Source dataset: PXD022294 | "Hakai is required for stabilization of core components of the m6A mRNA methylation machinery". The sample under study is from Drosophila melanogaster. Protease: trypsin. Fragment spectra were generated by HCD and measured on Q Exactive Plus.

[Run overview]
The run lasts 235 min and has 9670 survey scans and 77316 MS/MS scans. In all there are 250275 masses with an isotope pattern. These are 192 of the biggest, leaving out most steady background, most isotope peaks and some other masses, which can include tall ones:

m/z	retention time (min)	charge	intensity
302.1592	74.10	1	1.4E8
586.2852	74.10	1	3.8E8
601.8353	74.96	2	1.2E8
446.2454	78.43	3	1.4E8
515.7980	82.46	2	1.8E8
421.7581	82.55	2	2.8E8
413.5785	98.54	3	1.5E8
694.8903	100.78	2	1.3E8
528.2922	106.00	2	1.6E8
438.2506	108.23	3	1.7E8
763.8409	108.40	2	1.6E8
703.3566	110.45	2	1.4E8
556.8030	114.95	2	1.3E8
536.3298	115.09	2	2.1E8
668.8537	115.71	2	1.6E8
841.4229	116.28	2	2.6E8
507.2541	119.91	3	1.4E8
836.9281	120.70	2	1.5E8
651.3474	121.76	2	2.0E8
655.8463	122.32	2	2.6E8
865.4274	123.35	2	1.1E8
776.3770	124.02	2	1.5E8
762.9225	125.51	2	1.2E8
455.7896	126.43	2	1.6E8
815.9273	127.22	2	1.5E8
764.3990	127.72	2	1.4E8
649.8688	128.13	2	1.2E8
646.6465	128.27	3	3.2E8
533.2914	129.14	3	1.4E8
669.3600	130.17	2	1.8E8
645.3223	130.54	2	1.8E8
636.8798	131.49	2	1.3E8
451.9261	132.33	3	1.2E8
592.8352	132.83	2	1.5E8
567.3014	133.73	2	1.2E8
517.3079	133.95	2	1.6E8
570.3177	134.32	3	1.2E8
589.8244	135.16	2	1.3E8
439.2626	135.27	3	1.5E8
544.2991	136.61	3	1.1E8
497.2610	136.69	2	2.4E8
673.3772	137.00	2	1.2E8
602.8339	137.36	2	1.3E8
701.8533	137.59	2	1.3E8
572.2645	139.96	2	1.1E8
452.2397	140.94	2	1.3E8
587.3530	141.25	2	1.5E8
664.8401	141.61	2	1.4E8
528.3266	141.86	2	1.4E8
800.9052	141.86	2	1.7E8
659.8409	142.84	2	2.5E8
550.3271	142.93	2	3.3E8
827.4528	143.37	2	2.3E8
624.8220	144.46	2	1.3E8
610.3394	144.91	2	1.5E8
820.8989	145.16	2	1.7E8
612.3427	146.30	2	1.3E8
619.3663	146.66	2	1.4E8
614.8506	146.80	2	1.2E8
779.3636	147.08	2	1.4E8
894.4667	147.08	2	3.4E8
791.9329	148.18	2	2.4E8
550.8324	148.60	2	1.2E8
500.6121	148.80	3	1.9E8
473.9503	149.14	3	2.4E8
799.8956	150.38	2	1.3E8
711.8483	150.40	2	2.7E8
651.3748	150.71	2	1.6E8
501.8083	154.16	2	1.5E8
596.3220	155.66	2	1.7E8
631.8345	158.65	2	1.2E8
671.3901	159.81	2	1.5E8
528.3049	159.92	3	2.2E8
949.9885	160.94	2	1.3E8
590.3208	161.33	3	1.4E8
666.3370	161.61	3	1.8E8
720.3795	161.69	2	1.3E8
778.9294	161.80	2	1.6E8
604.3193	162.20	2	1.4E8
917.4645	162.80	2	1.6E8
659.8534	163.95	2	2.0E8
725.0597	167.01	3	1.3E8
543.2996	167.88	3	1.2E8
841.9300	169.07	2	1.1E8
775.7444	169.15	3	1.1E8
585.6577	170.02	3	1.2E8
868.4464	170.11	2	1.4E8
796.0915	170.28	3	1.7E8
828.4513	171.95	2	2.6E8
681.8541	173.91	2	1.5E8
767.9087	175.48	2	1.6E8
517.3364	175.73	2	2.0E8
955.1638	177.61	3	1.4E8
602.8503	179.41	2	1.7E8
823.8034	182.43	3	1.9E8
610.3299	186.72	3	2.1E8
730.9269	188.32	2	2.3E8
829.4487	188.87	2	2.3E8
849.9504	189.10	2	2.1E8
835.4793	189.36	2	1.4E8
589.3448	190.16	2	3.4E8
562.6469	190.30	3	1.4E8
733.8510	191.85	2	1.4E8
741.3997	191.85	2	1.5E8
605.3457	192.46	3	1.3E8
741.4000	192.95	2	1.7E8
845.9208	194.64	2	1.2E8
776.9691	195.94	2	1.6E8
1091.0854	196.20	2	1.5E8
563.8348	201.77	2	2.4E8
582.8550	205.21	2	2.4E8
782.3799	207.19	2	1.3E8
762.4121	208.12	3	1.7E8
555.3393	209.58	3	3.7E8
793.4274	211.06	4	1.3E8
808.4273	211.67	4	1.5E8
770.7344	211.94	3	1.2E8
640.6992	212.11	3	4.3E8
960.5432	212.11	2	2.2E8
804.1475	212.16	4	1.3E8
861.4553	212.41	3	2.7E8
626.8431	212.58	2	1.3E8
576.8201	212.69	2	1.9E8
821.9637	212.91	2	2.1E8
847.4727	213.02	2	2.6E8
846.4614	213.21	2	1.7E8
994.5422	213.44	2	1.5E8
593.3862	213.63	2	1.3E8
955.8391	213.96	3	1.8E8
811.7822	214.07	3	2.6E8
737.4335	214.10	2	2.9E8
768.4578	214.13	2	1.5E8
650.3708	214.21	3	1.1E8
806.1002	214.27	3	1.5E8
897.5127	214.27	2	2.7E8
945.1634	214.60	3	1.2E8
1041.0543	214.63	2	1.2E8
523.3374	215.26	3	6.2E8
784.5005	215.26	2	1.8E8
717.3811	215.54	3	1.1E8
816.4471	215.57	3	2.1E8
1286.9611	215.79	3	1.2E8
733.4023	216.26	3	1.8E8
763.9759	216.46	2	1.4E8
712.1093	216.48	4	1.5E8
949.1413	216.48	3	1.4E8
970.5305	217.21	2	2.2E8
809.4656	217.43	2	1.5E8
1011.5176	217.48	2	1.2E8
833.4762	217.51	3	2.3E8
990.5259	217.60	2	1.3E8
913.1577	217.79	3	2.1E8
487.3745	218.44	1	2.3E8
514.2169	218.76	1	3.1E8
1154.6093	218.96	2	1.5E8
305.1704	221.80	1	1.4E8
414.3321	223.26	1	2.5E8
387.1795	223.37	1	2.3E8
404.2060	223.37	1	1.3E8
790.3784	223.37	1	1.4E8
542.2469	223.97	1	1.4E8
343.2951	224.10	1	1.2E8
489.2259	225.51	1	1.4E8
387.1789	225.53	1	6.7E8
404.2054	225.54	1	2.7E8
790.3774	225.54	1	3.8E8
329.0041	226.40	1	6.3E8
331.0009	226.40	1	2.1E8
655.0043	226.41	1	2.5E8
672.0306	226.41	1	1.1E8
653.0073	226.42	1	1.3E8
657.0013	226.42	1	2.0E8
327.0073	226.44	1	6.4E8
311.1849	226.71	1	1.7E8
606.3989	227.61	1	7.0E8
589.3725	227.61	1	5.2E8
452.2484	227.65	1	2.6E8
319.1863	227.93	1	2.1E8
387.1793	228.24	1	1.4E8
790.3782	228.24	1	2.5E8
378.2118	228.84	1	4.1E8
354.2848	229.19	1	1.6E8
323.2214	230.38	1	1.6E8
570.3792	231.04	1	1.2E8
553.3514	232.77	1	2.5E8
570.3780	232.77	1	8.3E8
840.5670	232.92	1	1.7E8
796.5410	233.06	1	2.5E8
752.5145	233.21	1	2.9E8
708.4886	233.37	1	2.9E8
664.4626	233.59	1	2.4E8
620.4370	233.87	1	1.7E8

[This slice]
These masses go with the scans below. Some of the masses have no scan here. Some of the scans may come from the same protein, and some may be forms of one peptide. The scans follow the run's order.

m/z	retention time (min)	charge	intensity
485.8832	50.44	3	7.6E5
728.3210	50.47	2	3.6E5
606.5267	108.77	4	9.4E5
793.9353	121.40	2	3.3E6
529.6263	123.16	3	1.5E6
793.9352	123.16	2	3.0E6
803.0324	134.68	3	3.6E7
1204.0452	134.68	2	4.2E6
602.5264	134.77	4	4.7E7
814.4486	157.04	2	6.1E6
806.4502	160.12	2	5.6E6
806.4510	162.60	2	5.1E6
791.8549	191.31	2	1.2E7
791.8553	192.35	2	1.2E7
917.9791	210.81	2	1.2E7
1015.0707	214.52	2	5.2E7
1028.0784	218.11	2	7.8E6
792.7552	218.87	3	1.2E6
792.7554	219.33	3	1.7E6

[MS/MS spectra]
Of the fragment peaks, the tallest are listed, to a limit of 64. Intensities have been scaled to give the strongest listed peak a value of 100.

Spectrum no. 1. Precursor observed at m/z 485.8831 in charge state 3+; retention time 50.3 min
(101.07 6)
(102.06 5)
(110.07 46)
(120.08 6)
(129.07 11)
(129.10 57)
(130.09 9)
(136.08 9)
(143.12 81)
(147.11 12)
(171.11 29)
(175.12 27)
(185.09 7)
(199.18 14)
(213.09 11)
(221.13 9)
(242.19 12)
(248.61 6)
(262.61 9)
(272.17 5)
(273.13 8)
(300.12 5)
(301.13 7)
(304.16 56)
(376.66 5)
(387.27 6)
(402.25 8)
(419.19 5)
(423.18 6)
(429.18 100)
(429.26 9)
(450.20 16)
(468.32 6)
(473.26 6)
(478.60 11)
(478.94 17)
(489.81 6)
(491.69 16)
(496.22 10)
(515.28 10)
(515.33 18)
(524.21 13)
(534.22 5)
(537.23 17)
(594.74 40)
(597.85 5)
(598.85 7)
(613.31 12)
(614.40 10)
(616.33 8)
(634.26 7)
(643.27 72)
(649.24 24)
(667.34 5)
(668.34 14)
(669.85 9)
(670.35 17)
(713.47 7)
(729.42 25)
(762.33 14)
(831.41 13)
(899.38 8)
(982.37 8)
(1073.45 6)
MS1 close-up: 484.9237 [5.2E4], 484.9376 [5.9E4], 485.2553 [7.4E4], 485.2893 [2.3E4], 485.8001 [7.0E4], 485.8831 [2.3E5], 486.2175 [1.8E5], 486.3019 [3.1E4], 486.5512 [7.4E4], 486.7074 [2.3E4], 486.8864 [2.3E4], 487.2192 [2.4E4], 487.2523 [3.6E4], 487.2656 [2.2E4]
Top hit: AVPDSSHLDDDER, confident, 99%
Ions assigned:
102.06	imm. E
110.07	imm. H
143.12	a2
171.11	b2
175.12	y1
185.09	int. PD-CO
213.09	int. PD
300.12	int. PDS
304.16	y2
419.19	y3
429.18	y11^3+
450.20	y7^2+
524.21	int. PDSSH
534.22	y4
537.23	y9^2+
594.74	y10^2+
634.26	y11-H2O^2+
643.27	y11^2+
649.24	y5
762.33	y6
899.38	y7
1073.45	y9

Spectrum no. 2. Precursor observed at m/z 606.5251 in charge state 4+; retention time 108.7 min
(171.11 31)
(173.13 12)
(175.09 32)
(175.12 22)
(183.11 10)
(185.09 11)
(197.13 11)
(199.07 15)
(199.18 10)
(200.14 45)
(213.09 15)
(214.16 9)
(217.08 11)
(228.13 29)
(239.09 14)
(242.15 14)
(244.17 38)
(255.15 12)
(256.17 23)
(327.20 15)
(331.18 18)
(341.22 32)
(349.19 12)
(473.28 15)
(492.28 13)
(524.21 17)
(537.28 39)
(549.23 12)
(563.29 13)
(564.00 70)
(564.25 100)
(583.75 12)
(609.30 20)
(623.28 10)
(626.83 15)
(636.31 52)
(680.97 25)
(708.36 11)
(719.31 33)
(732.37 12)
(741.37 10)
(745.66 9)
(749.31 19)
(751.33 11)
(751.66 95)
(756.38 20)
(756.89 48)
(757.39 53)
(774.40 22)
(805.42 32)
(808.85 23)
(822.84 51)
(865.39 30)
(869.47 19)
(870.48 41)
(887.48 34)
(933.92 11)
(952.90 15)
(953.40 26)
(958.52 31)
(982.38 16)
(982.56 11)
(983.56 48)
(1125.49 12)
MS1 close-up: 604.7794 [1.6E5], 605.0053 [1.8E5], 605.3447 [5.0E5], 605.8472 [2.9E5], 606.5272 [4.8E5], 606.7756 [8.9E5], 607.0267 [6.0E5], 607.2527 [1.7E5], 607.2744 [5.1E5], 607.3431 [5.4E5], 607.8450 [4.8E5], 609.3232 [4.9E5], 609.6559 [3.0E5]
Against scan 1, this peptide measures about 967.44 Da heavier. The peaks in common include scan 1's b2. Moved by the same mass, divided by the ion's charge: that scan's y7^2+ to 933.92 (y14^2+ here), y11^3+ to 751.66 (y18^3+ here).
Top hit: AVPDSSHLDDDERTEFPYW[Oxidation]K, leaning, 75%
Ions assigned:
171.11	b2
331.18	y2-H2O
349.19	y2
524.21	int. PDSSH
564.00	y18^4+
564.25	y18^4+ isotope
609.30	y4
636.31	y9^2+
680.97	y16^3+
719.31	b13^2+
751.33	y11^2+
751.66	y18^3+
808.85	y12^2+
865.39	y13^2+
933.92	y14^2+

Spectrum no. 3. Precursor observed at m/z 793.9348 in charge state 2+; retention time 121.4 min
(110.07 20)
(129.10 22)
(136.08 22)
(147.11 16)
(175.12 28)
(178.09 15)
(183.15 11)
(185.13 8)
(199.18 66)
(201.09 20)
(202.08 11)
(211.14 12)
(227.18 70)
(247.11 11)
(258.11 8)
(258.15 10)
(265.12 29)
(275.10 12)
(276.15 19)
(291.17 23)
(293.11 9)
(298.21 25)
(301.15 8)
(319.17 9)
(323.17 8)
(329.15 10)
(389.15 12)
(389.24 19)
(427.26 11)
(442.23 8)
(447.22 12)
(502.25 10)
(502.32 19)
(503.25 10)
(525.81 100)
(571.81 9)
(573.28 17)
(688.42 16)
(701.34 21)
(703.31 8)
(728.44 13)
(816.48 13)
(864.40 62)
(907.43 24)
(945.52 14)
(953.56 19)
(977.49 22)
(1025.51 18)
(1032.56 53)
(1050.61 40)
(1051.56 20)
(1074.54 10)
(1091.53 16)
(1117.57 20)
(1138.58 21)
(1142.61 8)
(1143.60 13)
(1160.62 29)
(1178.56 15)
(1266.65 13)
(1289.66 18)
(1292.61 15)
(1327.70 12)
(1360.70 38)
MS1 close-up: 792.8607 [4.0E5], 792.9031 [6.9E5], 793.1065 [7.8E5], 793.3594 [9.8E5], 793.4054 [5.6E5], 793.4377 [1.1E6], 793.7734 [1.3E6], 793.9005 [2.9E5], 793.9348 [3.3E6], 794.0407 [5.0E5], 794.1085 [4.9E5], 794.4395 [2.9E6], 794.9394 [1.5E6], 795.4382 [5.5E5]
Top hit: LLAEQSEQSVLLQ[Deamidated]K, confident, 99%
Ions assigned:
129.10	y1-H2O
147.11	y1
199.18	a2
227.18	b2
258.15	y2-H2O
276.15	y2
298.21	b3
329.15	int. AEQ
389.24	y3
427.26	b4
442.23	int. LAEQ
502.32	y4
571.81	y10-H2O^2+
688.42	y6
816.48	y7
945.52	y8
1032.56	y9
1142.61	y10-H2O
1160.62	y10
1289.66	y11
1360.70	y12

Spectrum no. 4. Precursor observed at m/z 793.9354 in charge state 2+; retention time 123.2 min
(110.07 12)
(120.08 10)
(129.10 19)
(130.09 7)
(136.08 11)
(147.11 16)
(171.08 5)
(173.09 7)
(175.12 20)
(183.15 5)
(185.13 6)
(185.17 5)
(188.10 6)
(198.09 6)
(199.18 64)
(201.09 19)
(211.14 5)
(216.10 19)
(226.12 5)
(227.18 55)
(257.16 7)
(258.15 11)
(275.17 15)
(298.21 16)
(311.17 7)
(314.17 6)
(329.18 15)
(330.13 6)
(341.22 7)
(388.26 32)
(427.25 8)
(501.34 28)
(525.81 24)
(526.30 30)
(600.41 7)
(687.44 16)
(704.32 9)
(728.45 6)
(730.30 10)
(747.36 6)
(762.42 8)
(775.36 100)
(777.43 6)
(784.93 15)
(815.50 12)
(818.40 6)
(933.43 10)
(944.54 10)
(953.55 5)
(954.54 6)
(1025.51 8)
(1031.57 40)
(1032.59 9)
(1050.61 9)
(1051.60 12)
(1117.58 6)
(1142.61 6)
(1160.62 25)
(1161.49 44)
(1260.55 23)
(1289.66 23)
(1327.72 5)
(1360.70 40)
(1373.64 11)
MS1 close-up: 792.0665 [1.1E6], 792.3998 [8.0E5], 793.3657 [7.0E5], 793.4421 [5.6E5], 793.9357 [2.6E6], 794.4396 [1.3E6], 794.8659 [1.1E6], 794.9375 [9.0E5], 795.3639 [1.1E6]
The same precursor as scan 3, but 2 min later. A modification may sit on another residue here, which would move the fragments between the two sites. The peaks in common include scan 3's b2, b3, b4, y1, y10, y11 and y12.
Top hit: LLAEQ[Deamidated]SEQSVLLQK, confident, 99%
Ions assigned:
129.10	y1-H2O
130.09	y1-NH3
147.11	y1
173.09	int. AE-CO
185.13	int. LA
188.10	int. QS-CO
198.09	int. QS-H2O
199.18	a2
201.09	int. AE
216.10	int. QS
227.18	b2
257.16	y2-H2O
258.15	y2-NH3
275.17	y2
298.21	b3
314.17	int. LAE
330.13	int. AEQ[Deamidated]
388.26	y3
427.25	b4
501.34	y4
600.41	y5
687.44	y6
784.93	prec-H2O^2+
815.50	y7
944.54	y8
1031.57	y9
1142.61	y10-H2O
1160.62	y10
1289.66	y11
1360.70	y12

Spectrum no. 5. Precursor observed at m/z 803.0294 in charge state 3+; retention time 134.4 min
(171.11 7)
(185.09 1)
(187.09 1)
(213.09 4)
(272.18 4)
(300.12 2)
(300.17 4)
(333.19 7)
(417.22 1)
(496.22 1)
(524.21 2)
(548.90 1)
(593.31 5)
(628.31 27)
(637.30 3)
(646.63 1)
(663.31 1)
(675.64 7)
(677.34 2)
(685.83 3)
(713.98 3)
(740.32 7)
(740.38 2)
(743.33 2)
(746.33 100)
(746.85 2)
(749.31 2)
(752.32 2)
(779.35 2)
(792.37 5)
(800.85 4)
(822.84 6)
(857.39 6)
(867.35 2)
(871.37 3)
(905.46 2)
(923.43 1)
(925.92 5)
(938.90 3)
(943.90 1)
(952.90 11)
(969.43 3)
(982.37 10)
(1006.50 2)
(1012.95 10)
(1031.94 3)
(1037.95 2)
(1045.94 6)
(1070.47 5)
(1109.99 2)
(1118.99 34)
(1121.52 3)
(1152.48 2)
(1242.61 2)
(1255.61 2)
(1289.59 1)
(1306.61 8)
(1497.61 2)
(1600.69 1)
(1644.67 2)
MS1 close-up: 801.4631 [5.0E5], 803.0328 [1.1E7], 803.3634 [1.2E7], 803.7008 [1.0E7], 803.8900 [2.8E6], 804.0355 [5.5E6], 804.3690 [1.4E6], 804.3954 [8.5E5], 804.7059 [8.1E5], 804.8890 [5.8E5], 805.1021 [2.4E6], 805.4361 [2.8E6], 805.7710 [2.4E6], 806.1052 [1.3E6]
Against scan 1, the neutral mass is about 951.44 Da heavier. Recurring here: scan 1's b2. Shifted by that mass, divided by the ion's charge: that scan's y2 to 1255.61 (y9 here), y5 to 1600.69 (y12 here), y7^2+ to 925.92 (y14^2+ here), y9^2+ to 1012.95 (y16^2+ here), y10^2+ to 1070.47 (y17^2+ here).
Top hit: AVPDSSHLDDDERTEFPYWK, confident, 99%
Ions assigned:
171.11	b2
300.12	int. PDS
333.19	y2
524.21	int. PDSSH
593.31	y4
628.31	y9^2+
637.30	int. PDSSHL
685.83	y10^2+
713.98	y17^3+
740.38	y5
743.33	y11^2+
746.33	y18^3+
779.35	y19^3+
800.85	y12^2+
857.39	y13^2+
925.92	y14^2+
969.43	y15^2+
1012.95	y16^2+
1037.95	b18^2+
1070.47	y17^2+
1109.99	y18-H2O^2+
1118.99	y18^2+
1152.48	b11
1255.61	y9
1600.69	y12
Likely also present: LWGQDTIDLM[Oxidation]QNR (2+, m/z 803.39): b2 300.17, y3 417.22, y5 677.34, y6 792.37, y7 905.46, y8 1006.50, y9 1121.52, y11 1306.61

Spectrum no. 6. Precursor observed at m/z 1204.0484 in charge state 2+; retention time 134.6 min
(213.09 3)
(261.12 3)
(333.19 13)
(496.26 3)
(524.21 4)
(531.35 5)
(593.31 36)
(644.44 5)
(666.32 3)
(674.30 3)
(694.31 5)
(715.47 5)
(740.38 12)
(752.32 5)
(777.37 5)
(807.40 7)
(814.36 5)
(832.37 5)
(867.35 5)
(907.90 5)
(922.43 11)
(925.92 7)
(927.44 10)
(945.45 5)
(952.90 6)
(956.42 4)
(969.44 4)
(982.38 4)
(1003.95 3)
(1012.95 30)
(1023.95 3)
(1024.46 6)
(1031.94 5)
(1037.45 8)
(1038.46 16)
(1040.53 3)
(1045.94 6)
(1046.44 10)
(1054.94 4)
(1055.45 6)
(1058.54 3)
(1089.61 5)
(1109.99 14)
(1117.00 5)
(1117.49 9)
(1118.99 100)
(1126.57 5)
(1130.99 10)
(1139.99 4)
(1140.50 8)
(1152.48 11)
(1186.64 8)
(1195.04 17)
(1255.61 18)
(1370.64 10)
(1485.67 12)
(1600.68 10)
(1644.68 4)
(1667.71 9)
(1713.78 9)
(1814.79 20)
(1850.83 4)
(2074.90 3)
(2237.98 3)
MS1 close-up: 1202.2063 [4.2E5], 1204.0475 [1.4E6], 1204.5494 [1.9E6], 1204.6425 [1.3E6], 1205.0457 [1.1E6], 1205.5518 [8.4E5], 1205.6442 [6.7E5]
Same neutral mass as scan 5, in a different charge state and at about the same time. The peaks in common include scan 5's y4, y5, y9, y12, y14^2+, y15^2+, y16^2+ and y18^2+.
Top hit: AVPDSSHLDDDERTEFPYWK, confident, 99%
Ions assigned:
213.09	int. PD
261.12	int. PY
333.19	y2
496.26	y3
524.21	int. PDSSH
593.31	y4
666.32	a7
694.31	b7
740.38	y5
807.40	b8
907.90	b16^2+
922.43	b9
925.92	y14^2+
956.42	b17^2+
969.44	y15^2+
1003.95	y16-H2O^2+
1012.95	y16^2+
1037.45	b10
1109.99	y18-H2O^2+
1118.99	y18^2+
1126.57	y8
1130.99	b19^2+
1152.48	b11
1195.04	prec-H2O^2+
1255.61	y9
1370.64	y10
1485.67	y11
1600.68	y12
1667.71	b15
1713.78	y13
1814.79	b16
1850.83	y14
2074.90	b18

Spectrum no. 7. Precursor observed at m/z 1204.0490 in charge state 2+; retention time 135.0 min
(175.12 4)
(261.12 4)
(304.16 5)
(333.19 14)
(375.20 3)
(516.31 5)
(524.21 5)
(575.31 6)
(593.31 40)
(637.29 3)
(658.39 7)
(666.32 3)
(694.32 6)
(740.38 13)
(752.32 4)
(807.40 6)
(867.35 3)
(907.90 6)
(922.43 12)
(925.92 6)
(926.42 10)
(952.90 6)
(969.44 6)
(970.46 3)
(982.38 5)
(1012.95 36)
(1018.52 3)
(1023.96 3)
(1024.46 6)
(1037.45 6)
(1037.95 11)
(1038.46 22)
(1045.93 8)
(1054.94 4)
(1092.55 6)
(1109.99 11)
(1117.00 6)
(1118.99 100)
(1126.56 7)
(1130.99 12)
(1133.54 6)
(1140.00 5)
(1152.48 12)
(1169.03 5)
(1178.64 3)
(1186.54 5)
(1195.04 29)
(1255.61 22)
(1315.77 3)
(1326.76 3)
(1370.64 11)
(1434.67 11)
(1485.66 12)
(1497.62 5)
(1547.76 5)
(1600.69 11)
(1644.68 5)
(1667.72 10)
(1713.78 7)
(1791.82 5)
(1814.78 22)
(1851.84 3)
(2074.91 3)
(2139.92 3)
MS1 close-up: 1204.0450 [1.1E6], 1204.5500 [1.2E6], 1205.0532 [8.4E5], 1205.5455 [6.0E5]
Same precursor as scan 6 and at about the same time. Recurring here: that scan's y10, y11, y12, y13, y14^2+, y15^2+, y16^2+ and y18^2+.
Top hit: AVPDSSHLDDDERTEFPYWK, confident, 99%
Ions assigned:
261.12	int. PY
333.19	y2
524.21	int. PDSSH
593.31	y4
637.29	int. PDSSHL
666.32	a7
694.32	b7
740.38	y5
807.40	b8
907.90	b16^2+
922.43	b9
925.92	y14^2+
926.42	y14^2+ isotope
969.44	y15^2+
970.46	y7
1012.95	y16^2+
1037.45	b10
1037.95	b18^2+
1038.46	b18^2+ isotope
1109.99	y18-H2O^2+
1118.99	y18^2+
1126.56	y8
1130.99	b19^2+
1152.48	b11
1195.04	prec-H2O^2+
1255.61	y9
1370.64	y10
1485.66	y11
1600.69	y12
1667.72	b15
1713.78	y13
1814.78	b16
2074.91	b18
2139.92	y17

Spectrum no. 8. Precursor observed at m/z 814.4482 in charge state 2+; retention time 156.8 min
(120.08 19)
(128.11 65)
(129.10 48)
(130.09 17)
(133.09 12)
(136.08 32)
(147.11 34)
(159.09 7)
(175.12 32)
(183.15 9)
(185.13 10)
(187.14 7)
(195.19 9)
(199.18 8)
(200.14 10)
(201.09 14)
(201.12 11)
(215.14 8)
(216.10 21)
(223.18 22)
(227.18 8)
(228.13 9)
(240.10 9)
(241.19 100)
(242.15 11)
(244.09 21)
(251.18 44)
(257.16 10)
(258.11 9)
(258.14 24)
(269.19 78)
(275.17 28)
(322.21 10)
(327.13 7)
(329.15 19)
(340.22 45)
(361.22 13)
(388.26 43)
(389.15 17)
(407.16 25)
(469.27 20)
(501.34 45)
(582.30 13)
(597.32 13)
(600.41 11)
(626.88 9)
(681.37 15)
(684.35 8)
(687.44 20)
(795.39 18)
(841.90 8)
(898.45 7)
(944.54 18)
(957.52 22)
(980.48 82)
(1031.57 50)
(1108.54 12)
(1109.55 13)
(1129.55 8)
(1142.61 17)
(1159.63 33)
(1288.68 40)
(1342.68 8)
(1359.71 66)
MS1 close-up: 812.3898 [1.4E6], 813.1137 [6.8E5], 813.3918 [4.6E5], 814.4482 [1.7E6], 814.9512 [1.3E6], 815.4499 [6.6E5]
Relative to scan 4, this peptide measures about 41.03 Da heavier. The peaks in common include scan 4's y1, y2, y3, y4, y5, y6, y8 and y9.
Top hit: [Acetyl]-LLAEQSEQSVLLQK, leaning, 75%
Ions assigned:
128.11	a1
129.10	y1-H2O
130.09	y1-NH3
147.11	y1
185.13	int. LA
199.18	int. LL-CO
201.09	int. AE
216.10	int. QS
227.18	int. LL
240.10	int. EQ-H2O
241.19	a2
242.15	int. LQ
251.18	b2-H2O
257.16	y2-H2O
258.11	int. EQ
258.14	y2-NH3
269.19	b2
275.17	y2
322.21	b3-H2O
329.15	int. AEQ
340.22	b3
388.26	y3
469.27	b4
501.34	y4
597.32	b5
600.41	y5
684.35	b6
687.44	y6
795.39	b7-H2O
944.54	y8
1031.57	y9
1109.55	b10-H2O
1142.61	y10-NH3
1159.63	y10
1288.68	y11
1342.68	y12-NH3
1359.71	y12

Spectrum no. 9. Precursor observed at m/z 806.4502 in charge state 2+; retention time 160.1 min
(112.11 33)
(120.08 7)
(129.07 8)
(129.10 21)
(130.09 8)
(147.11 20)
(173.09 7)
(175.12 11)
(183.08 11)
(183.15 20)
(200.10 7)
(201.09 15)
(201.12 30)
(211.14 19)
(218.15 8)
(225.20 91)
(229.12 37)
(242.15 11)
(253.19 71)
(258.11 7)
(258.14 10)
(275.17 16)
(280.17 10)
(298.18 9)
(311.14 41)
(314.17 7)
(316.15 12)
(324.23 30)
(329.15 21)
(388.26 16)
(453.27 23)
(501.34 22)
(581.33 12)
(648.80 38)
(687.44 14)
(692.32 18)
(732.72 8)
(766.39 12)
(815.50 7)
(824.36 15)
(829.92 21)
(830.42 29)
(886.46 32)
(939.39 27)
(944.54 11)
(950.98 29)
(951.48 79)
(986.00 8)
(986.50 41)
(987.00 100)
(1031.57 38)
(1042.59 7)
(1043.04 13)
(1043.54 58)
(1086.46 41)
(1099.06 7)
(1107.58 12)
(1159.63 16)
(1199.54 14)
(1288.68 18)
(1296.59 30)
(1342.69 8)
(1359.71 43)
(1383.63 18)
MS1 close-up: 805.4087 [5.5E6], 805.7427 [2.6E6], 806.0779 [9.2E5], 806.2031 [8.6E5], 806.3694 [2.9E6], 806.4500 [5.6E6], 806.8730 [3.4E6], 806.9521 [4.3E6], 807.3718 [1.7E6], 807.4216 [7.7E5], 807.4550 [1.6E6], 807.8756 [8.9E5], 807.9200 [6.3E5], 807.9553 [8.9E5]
Compared with scan 4, this peptide measures about 25.03 Da heavier. Shared peaks include that scan's y1, y2, y3, y4, y6, y7, y8 and y9.
Top hit: [Delta:H(2)C(2)]-LLAEQSEQSVLLQK, fairly confident, 85%
Ions assigned:
112.11	a1
129.10	y1-H2O
130.09	y1-NH3
147.11	y1
225.20	a2
253.19	b2
258.14	y2-NH3
275.17	y2
311.14	int. AEQ-H2O
314.17	int. LAE
324.23	b3
329.15	int. AEQ
388.26	y3
453.27	b4
501.34	y4
581.33	b5
687.44	y6
815.50	y7
944.54	y8
1031.57	y9
1159.63	y10
1288.68	y11
1342.69	y12-NH3
1359.71	y12

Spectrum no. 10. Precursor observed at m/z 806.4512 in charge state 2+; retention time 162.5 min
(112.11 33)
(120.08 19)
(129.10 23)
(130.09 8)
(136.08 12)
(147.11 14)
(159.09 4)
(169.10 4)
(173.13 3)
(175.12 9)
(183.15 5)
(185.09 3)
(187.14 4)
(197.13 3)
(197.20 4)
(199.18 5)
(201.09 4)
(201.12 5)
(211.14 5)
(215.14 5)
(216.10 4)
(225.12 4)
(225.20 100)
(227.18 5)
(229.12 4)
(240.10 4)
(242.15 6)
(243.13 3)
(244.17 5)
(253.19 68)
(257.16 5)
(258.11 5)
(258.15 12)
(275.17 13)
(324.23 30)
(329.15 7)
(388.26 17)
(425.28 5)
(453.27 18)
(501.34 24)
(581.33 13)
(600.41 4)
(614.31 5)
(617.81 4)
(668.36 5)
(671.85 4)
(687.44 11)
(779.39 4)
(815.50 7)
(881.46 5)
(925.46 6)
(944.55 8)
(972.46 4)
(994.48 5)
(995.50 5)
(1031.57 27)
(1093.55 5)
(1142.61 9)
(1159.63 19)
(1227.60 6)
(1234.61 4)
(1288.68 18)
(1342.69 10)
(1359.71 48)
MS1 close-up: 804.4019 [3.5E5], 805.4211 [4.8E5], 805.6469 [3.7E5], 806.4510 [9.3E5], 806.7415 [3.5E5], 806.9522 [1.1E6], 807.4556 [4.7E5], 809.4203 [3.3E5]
Same precursor as scan 9, but 2 min later. Shared peaks include scan 9's y4, y6, y7, y8, y9, y10, y11 and y12.
Top hit: [Delta:H(2)C(2)]-LLAEQSEQSVLLQK, leaning, 75%
Ions assigned:
112.11	a1
129.10	y1-H2O
130.09	y1-NH3
147.11	y1
199.18	int. LL-CO
201.09	int. AE
216.10	int. QS
225.20	a2
227.18	int. LL
240.10	int. EQ-H2O
242.15	int. LQ
253.19	b2
257.16	y2-H2O
258.11	int. EQ
258.15	y2-NH3
275.17	y2
324.23	b3
329.15	int. AEQ
388.26	y3
425.28	a4
453.27	b4
501.34	y4
581.33	b5
600.41	y5
668.36	b6
671.85	y12-NH3^2+
687.44	y6
779.39	b7-H2O
815.50	y7
925.46	b8
944.55	y8
994.48	b9-H2O
1031.57	y9
1093.55	b10-H2O
1142.61	y10-NH3
1159.63	y10
1288.68	y11
1342.69	y12-NH3
1359.71	y12

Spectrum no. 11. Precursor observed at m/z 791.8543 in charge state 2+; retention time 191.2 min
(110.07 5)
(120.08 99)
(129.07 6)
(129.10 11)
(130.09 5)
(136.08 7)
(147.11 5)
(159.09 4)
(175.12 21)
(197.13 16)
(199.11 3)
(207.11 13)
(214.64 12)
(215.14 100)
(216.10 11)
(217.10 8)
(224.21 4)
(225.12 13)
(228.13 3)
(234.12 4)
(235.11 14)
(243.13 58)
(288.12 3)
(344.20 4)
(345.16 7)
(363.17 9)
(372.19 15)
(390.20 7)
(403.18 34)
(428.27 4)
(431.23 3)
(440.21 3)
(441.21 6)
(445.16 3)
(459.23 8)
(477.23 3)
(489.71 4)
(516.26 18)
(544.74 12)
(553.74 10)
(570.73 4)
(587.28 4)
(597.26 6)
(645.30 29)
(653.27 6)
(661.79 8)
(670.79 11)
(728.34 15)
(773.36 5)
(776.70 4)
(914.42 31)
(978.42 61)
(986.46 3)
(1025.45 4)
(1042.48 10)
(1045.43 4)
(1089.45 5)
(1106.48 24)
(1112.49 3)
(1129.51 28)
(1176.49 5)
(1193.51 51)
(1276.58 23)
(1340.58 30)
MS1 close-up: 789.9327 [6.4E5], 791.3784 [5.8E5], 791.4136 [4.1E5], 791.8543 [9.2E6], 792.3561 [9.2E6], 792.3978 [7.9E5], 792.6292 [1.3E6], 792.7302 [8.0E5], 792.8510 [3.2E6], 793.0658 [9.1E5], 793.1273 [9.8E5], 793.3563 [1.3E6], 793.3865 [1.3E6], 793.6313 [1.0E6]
Top hit: EIFSQWM[Oxidation]EIC[Nethylmaleimide]R, confident, 99%
Ions assigned:
120.08	imm. F
159.09	imm. W
175.12	y1
207.11	int. FS-CO
215.14	a2
216.10	int. SQ
217.10	int. FS-H2O
225.12	b2-H2O
235.11	int. FS
243.13	b2
345.16	int. FSQ-H2O
363.17	int. FSQ
372.19	b3-H2O
390.20	b3
403.18	y2
459.23	b4-H2O
477.23	b4
489.71	y6^2+
516.26	y3
544.74	y7-H2O^2+
553.74	y7^2+
587.28	b5-H2O
597.26	y8^2+
645.30	y4
661.79	y9-H2O^2+
670.79	y9^2+
728.34	y5-CH4SO
773.36	b6-H2O
914.42	y6-CH4SO
978.42	y6
1042.48	y7-CH4SO
1089.45	y7-NH3
1106.48	y7
1129.51	y8-CH4SO
1176.49	y8-NH3
1193.51	y8
1276.58	y9-CH4SO
1340.58	y9

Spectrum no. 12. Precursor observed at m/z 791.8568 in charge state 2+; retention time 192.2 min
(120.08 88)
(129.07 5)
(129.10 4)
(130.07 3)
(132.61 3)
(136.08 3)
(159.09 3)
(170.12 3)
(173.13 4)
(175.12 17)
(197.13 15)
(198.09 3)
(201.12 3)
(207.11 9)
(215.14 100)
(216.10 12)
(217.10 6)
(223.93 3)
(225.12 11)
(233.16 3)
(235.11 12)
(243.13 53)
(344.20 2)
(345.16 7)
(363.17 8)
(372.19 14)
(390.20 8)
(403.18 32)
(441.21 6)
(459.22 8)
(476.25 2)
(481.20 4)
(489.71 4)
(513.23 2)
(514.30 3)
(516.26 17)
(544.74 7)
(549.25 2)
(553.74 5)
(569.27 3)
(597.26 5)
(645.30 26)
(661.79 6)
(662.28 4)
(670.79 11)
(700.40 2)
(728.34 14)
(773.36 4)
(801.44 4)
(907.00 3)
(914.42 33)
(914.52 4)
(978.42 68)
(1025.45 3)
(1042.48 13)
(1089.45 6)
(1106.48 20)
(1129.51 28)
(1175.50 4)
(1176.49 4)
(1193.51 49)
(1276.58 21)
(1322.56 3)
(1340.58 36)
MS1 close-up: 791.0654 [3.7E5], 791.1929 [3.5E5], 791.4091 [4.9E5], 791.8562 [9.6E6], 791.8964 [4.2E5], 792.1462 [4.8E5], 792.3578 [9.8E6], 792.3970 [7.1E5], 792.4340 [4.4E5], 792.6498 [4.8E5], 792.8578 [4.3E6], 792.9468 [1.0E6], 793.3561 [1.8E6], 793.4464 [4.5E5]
The same precursor as scan 11. Shared peaks include that scan's y6, y6^2+, y7, y7^2+, y8, y8^2+, y9 and y9^2+.
Top hit: EIFSQWM[Oxidation]EIC[Nethylmaleimide]R, confident, 99%
Ions assigned:
120.08	imm. F
159.09	imm. W
175.12	y1
198.09	int. SQ-H2O
207.11	int. FS-CO
215.14	a2
216.10	int. SQ
217.10	int. FS-H2O
225.12	b2-H2O
235.11	int. FS
243.13	b2
345.16	int. FSQ-H2O
363.17	int. FSQ
372.19	b3-H2O
390.20	b3
403.18	y2
459.22	b4-H2O
476.25	int. IFSQ
481.20	y6-NH3^2+
489.71	y6^2+
516.26	y3
544.74	y7-H2O^2+
549.25	int. FSQW
553.74	y7^2+
597.26	y8^2+
645.30	y4
661.79	y9-H2O^2+
662.28	y9-NH3^2+
670.79	y9^2+
728.34	y5-CH4SO
773.36	b6-H2O
914.42	y6-CH4SO
978.42	y6
1042.48	y7-CH4SO
1089.45	y7-NH3
1106.48	y7
1129.51	y8-CH4SO
1175.50	y8-H2O
1176.49	y8-NH3
1193.51	y8
1276.58	y9-CH4SO
1322.56	y9-H2O
1340.58	y9

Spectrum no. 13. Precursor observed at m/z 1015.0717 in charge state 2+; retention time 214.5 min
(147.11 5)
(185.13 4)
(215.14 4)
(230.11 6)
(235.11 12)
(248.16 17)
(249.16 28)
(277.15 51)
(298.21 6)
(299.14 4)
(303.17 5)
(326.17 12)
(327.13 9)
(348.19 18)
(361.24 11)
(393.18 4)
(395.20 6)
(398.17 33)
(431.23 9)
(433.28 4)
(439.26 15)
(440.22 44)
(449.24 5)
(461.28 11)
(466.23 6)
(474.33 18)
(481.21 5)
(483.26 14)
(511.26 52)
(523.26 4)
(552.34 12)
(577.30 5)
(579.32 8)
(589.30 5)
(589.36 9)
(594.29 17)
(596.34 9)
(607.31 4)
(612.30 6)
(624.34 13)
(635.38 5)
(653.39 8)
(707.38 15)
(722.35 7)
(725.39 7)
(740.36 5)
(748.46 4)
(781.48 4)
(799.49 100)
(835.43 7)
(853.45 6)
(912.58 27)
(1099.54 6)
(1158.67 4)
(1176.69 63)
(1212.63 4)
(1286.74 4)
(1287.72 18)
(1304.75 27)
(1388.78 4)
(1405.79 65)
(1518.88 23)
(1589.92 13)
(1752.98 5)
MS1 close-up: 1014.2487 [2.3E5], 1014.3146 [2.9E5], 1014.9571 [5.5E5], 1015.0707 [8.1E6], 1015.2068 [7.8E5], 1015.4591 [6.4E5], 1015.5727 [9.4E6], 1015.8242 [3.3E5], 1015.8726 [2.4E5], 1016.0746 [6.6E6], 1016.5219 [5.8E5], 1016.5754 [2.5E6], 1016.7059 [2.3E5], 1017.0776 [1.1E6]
Top hit: IYYALTQYTLPLDLITK, fairly confident, 90%
Ions assigned:
147.11	y1
185.13	int. AL
215.14	int. LT
230.11	int. TQ
235.11	int. YA
248.16	y2
249.16	a2
277.15	b2
299.14	int. YY-CO
326.17	int. PLD
327.13	int. YY
348.19	int. YAL
361.24	y3
393.18	int. TQY
398.17	int. YYA
439.26	int. LPLD
440.22	b3
449.24	int. YALT
474.33	y4
483.26	a4
511.26	b4
552.34	int. PLDLI
589.36	y5
596.34	a5
624.34	b5
653.39	int. PLDLIT
707.38	b6-H2O
725.39	b6
781.48	y7-H2O
799.49	y7
835.43	b7-H2O
853.45	b7
912.58	y8
1099.54	b9-H2O
1158.67	y10-H2O
1176.69	y10
1212.63	b10-H2O
1286.74	y11-H2O
1287.72	y11-NH3
1304.75	y11
1405.79	y12
1518.88	y13
1589.92	y14
1752.98	y15

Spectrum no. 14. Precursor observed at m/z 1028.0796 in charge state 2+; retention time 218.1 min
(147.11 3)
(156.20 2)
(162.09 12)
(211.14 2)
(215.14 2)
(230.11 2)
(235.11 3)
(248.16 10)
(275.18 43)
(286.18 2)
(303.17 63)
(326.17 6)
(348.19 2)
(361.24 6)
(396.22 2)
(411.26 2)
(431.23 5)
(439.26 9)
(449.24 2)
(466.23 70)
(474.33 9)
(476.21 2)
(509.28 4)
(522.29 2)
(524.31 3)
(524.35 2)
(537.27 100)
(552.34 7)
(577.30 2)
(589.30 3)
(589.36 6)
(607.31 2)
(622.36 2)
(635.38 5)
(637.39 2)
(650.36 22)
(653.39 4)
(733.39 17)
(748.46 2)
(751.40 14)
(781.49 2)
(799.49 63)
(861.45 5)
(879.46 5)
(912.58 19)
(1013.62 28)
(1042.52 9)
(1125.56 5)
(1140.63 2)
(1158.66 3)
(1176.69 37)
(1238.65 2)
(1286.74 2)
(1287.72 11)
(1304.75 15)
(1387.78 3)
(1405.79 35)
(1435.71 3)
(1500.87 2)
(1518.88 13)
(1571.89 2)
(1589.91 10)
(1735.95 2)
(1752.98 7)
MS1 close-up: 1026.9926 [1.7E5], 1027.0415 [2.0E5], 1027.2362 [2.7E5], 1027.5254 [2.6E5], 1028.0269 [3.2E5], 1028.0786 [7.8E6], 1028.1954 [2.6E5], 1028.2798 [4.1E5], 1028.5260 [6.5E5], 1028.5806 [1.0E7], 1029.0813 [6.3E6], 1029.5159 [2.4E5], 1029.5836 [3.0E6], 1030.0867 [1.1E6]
Relative to scan 13, the neutral mass is about 26.02 Da heavier. The peaks in common include that scan's y7, y8, y10, y11, y12, y13, y14 and y15. Shifted by that mass: scan 13's b2 to 303.17, b3 to 466.23, b4 to 537.27, b5 to 650.36, b6 to 751.40.
Top hit: [Delta:H(2)C(2)]-IYYALTQYTLPLDLITK, fairly confident, 90%
Ions assigned:
147.11	y1
211.14	int. LP
215.14	int. LT
230.11	int. TQ
235.11	int. YA
248.16	y2
275.18	a2
286.18	int. ALT
303.17	b2
326.17	int. PLD
348.19	int. YAL
361.24	y3
439.26	int. LPLD
449.24	int. YALT
466.23	b3
474.33	y4
509.28	a4
537.27	b4
552.34	int. PLDLI
589.36	y5
622.36	a5
650.36	b5
653.39	int. PLDLIT
733.39	b6-H2O
751.40	b6
781.49	y7-H2O
799.49	y7
861.45	b7-H2O
879.46	b7
912.58	y8
1013.62	y9
1042.52	b8
1125.56	b9-H2O
1176.69	y10
1238.65	b10-H2O
1286.74	y11-H2O
1287.72	y11-NH3
1304.75	y11
1387.78	y12-H2O
1405.79	y12
1500.87	y13-H2O
1518.88	y13
1589.91	y14
1735.95	y15-NH3
1752.98	y15

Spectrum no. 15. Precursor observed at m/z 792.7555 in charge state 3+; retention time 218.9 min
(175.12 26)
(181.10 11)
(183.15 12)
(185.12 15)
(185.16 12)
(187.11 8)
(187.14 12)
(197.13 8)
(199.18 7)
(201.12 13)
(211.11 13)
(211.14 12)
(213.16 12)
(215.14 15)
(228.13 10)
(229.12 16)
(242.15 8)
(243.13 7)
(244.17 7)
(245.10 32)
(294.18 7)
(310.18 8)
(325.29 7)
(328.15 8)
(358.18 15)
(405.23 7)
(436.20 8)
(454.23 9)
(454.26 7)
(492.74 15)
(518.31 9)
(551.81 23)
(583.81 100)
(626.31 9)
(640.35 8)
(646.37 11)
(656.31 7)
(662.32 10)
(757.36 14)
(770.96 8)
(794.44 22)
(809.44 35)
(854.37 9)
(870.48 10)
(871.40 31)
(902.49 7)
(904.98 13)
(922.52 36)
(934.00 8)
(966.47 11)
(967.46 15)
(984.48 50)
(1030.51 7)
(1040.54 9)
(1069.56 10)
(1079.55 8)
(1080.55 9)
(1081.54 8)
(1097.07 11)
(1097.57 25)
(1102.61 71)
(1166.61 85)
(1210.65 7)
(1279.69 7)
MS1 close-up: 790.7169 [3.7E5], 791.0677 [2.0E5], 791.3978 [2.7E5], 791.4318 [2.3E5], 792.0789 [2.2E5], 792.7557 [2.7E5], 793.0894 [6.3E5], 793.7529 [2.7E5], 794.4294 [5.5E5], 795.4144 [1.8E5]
Top hit: TPLNEAMNLLLPM[Oxidation]IYQLMVR, confident, 98%
Ions assigned:
175.12	y1
181.10	b2-H2O
183.15	int. PL-CO
211.14	int. PL
228.13	int. LN
242.15	int. QL
245.10	int. PM[Oxidation]
294.18	b3-H2O
358.18	int. LPM[Oxidation]
405.23	y3
454.23	int. PLNE
518.31	y4
551.81	y9-CH4SO^2+
583.81	y9^2+
626.31	b6
640.35	y10^2+
646.37	y5
656.31	int. PLNEAM
757.36	b7
809.44	y6
854.37	b8-NH3
871.40	b8
922.52	y7
966.47	b9-H2O
967.46	b9-NH3
984.48	b9
1069.56	y8
1079.55	b10-H2O
1080.55	b10-NH3
1097.57	b10
1102.61	y9-CH4SO
1166.61	y9
1210.65	b11
1279.69	y10

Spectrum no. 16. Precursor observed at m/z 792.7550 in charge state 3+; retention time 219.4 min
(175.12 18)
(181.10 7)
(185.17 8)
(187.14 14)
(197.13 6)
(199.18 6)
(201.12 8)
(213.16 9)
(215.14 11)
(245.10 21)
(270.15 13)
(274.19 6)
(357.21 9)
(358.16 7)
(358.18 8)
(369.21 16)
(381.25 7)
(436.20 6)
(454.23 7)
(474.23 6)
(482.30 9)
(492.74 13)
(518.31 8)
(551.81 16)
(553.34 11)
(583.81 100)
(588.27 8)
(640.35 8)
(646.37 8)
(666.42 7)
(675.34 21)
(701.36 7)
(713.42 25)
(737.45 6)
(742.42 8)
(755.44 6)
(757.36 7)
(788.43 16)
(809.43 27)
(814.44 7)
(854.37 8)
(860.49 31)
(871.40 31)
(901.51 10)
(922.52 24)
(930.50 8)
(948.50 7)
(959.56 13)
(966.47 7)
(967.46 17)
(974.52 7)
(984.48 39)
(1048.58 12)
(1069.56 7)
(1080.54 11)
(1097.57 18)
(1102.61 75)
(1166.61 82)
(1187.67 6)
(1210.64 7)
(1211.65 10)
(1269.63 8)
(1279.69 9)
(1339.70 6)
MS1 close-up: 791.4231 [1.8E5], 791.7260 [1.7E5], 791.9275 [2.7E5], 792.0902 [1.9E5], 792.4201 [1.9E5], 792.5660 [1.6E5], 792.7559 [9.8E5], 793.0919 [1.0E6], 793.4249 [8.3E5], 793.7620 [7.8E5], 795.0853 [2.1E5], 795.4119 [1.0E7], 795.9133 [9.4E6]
Same precursor as scan 15 and at about the same time. Recurring here: that scan's y5, y6, y7, y8, y9, y9^2+, y10 and y10^2+.
Top hit: TPLNEAMNLLLPM[Oxidation]IYQLMVR, confident, 98%
Ions assigned:
175.12	y1
181.10	b2-H2O
245.10	int. PM[Oxidation]
274.19	y2
358.18	int. LPM[Oxidation]
454.23	int. PLNE
518.31	y4
551.81	y9-CH4SO^2+
583.81	y9^2+
640.35	y10^2+
646.37	y5
757.36	b7
809.43	y6
854.37	b8-NH3
871.40	b8
922.52	y7
966.47	b9-H2O
967.46	b9-NH3
984.48	b9
1069.56	y8
1080.54	b10-NH3
1097.57	b10
1102.61	y9-CH4SO
1166.61	y9
1210.64	b11
1211.65	b11 isotope
1279.69	y10

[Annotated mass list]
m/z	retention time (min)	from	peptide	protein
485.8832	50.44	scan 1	AVPDSSHLDDDER	msk
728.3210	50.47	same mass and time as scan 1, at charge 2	AVPDSSHLDDDER	msk
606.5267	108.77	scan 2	AVPDSSHLDDDERTEFPYW[Oxidation]K (uncertain)	msk, if the peptide is right
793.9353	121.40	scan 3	LLAEQSEQSVLLQ[Deamidated]K	msk
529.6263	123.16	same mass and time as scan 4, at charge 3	LLAEQ[Deamidated]SEQSVLLQK	msk
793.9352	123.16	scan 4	LLAEQ[Deamidated]SEQSVLLQK	msk
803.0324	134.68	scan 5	AVPDSSHLDDDERTEFPYWK	msk
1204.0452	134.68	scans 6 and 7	AVPDSSHLDDDERTEFPYWK	msk
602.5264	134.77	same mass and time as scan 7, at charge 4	AVPDSSHLDDDERTEFPYWK	msk
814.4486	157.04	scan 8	[Acetyl]-LLAEQSEQSVLLQK (uncertain)	msk, if the peptide is right
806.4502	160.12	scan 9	[Delta:H(2)C(2)]-LLAEQSEQSVLLQK	msk
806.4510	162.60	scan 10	[Delta:H(2)C(2)]-LLAEQSEQSVLLQK (uncertain)	msk, if the peptide is right
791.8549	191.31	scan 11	EIFSQWM[Oxidation]EIC[Nethylmaleimide]R	msk
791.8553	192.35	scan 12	EIFSQWM[Oxidation]EIC[Nethylmaleimide]R	msk
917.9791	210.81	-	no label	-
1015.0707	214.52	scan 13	IYYALTQYTLPLDLITK	msk
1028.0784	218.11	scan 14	[Delta:H(2)C(2)]-IYYALTQYTLPLDLITK	msk
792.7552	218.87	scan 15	TPLNEAMNLLLPM[Oxidation]IYQLMVR	msk
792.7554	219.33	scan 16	TPLNEAMNLLLPM[Oxidation]IYQLMVR	msk

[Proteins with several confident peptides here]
- Scans 1, 3, 4, 5, 6, 7, 9, 11, 12, 13, 14, 15 and 16: 6 peptides of GH01576p (msk, Q86NK4). These scans cover residues 170-203, 208-235 and 241-260 of its 1049 residues. Scans 2, 8 and 10 may belong here too.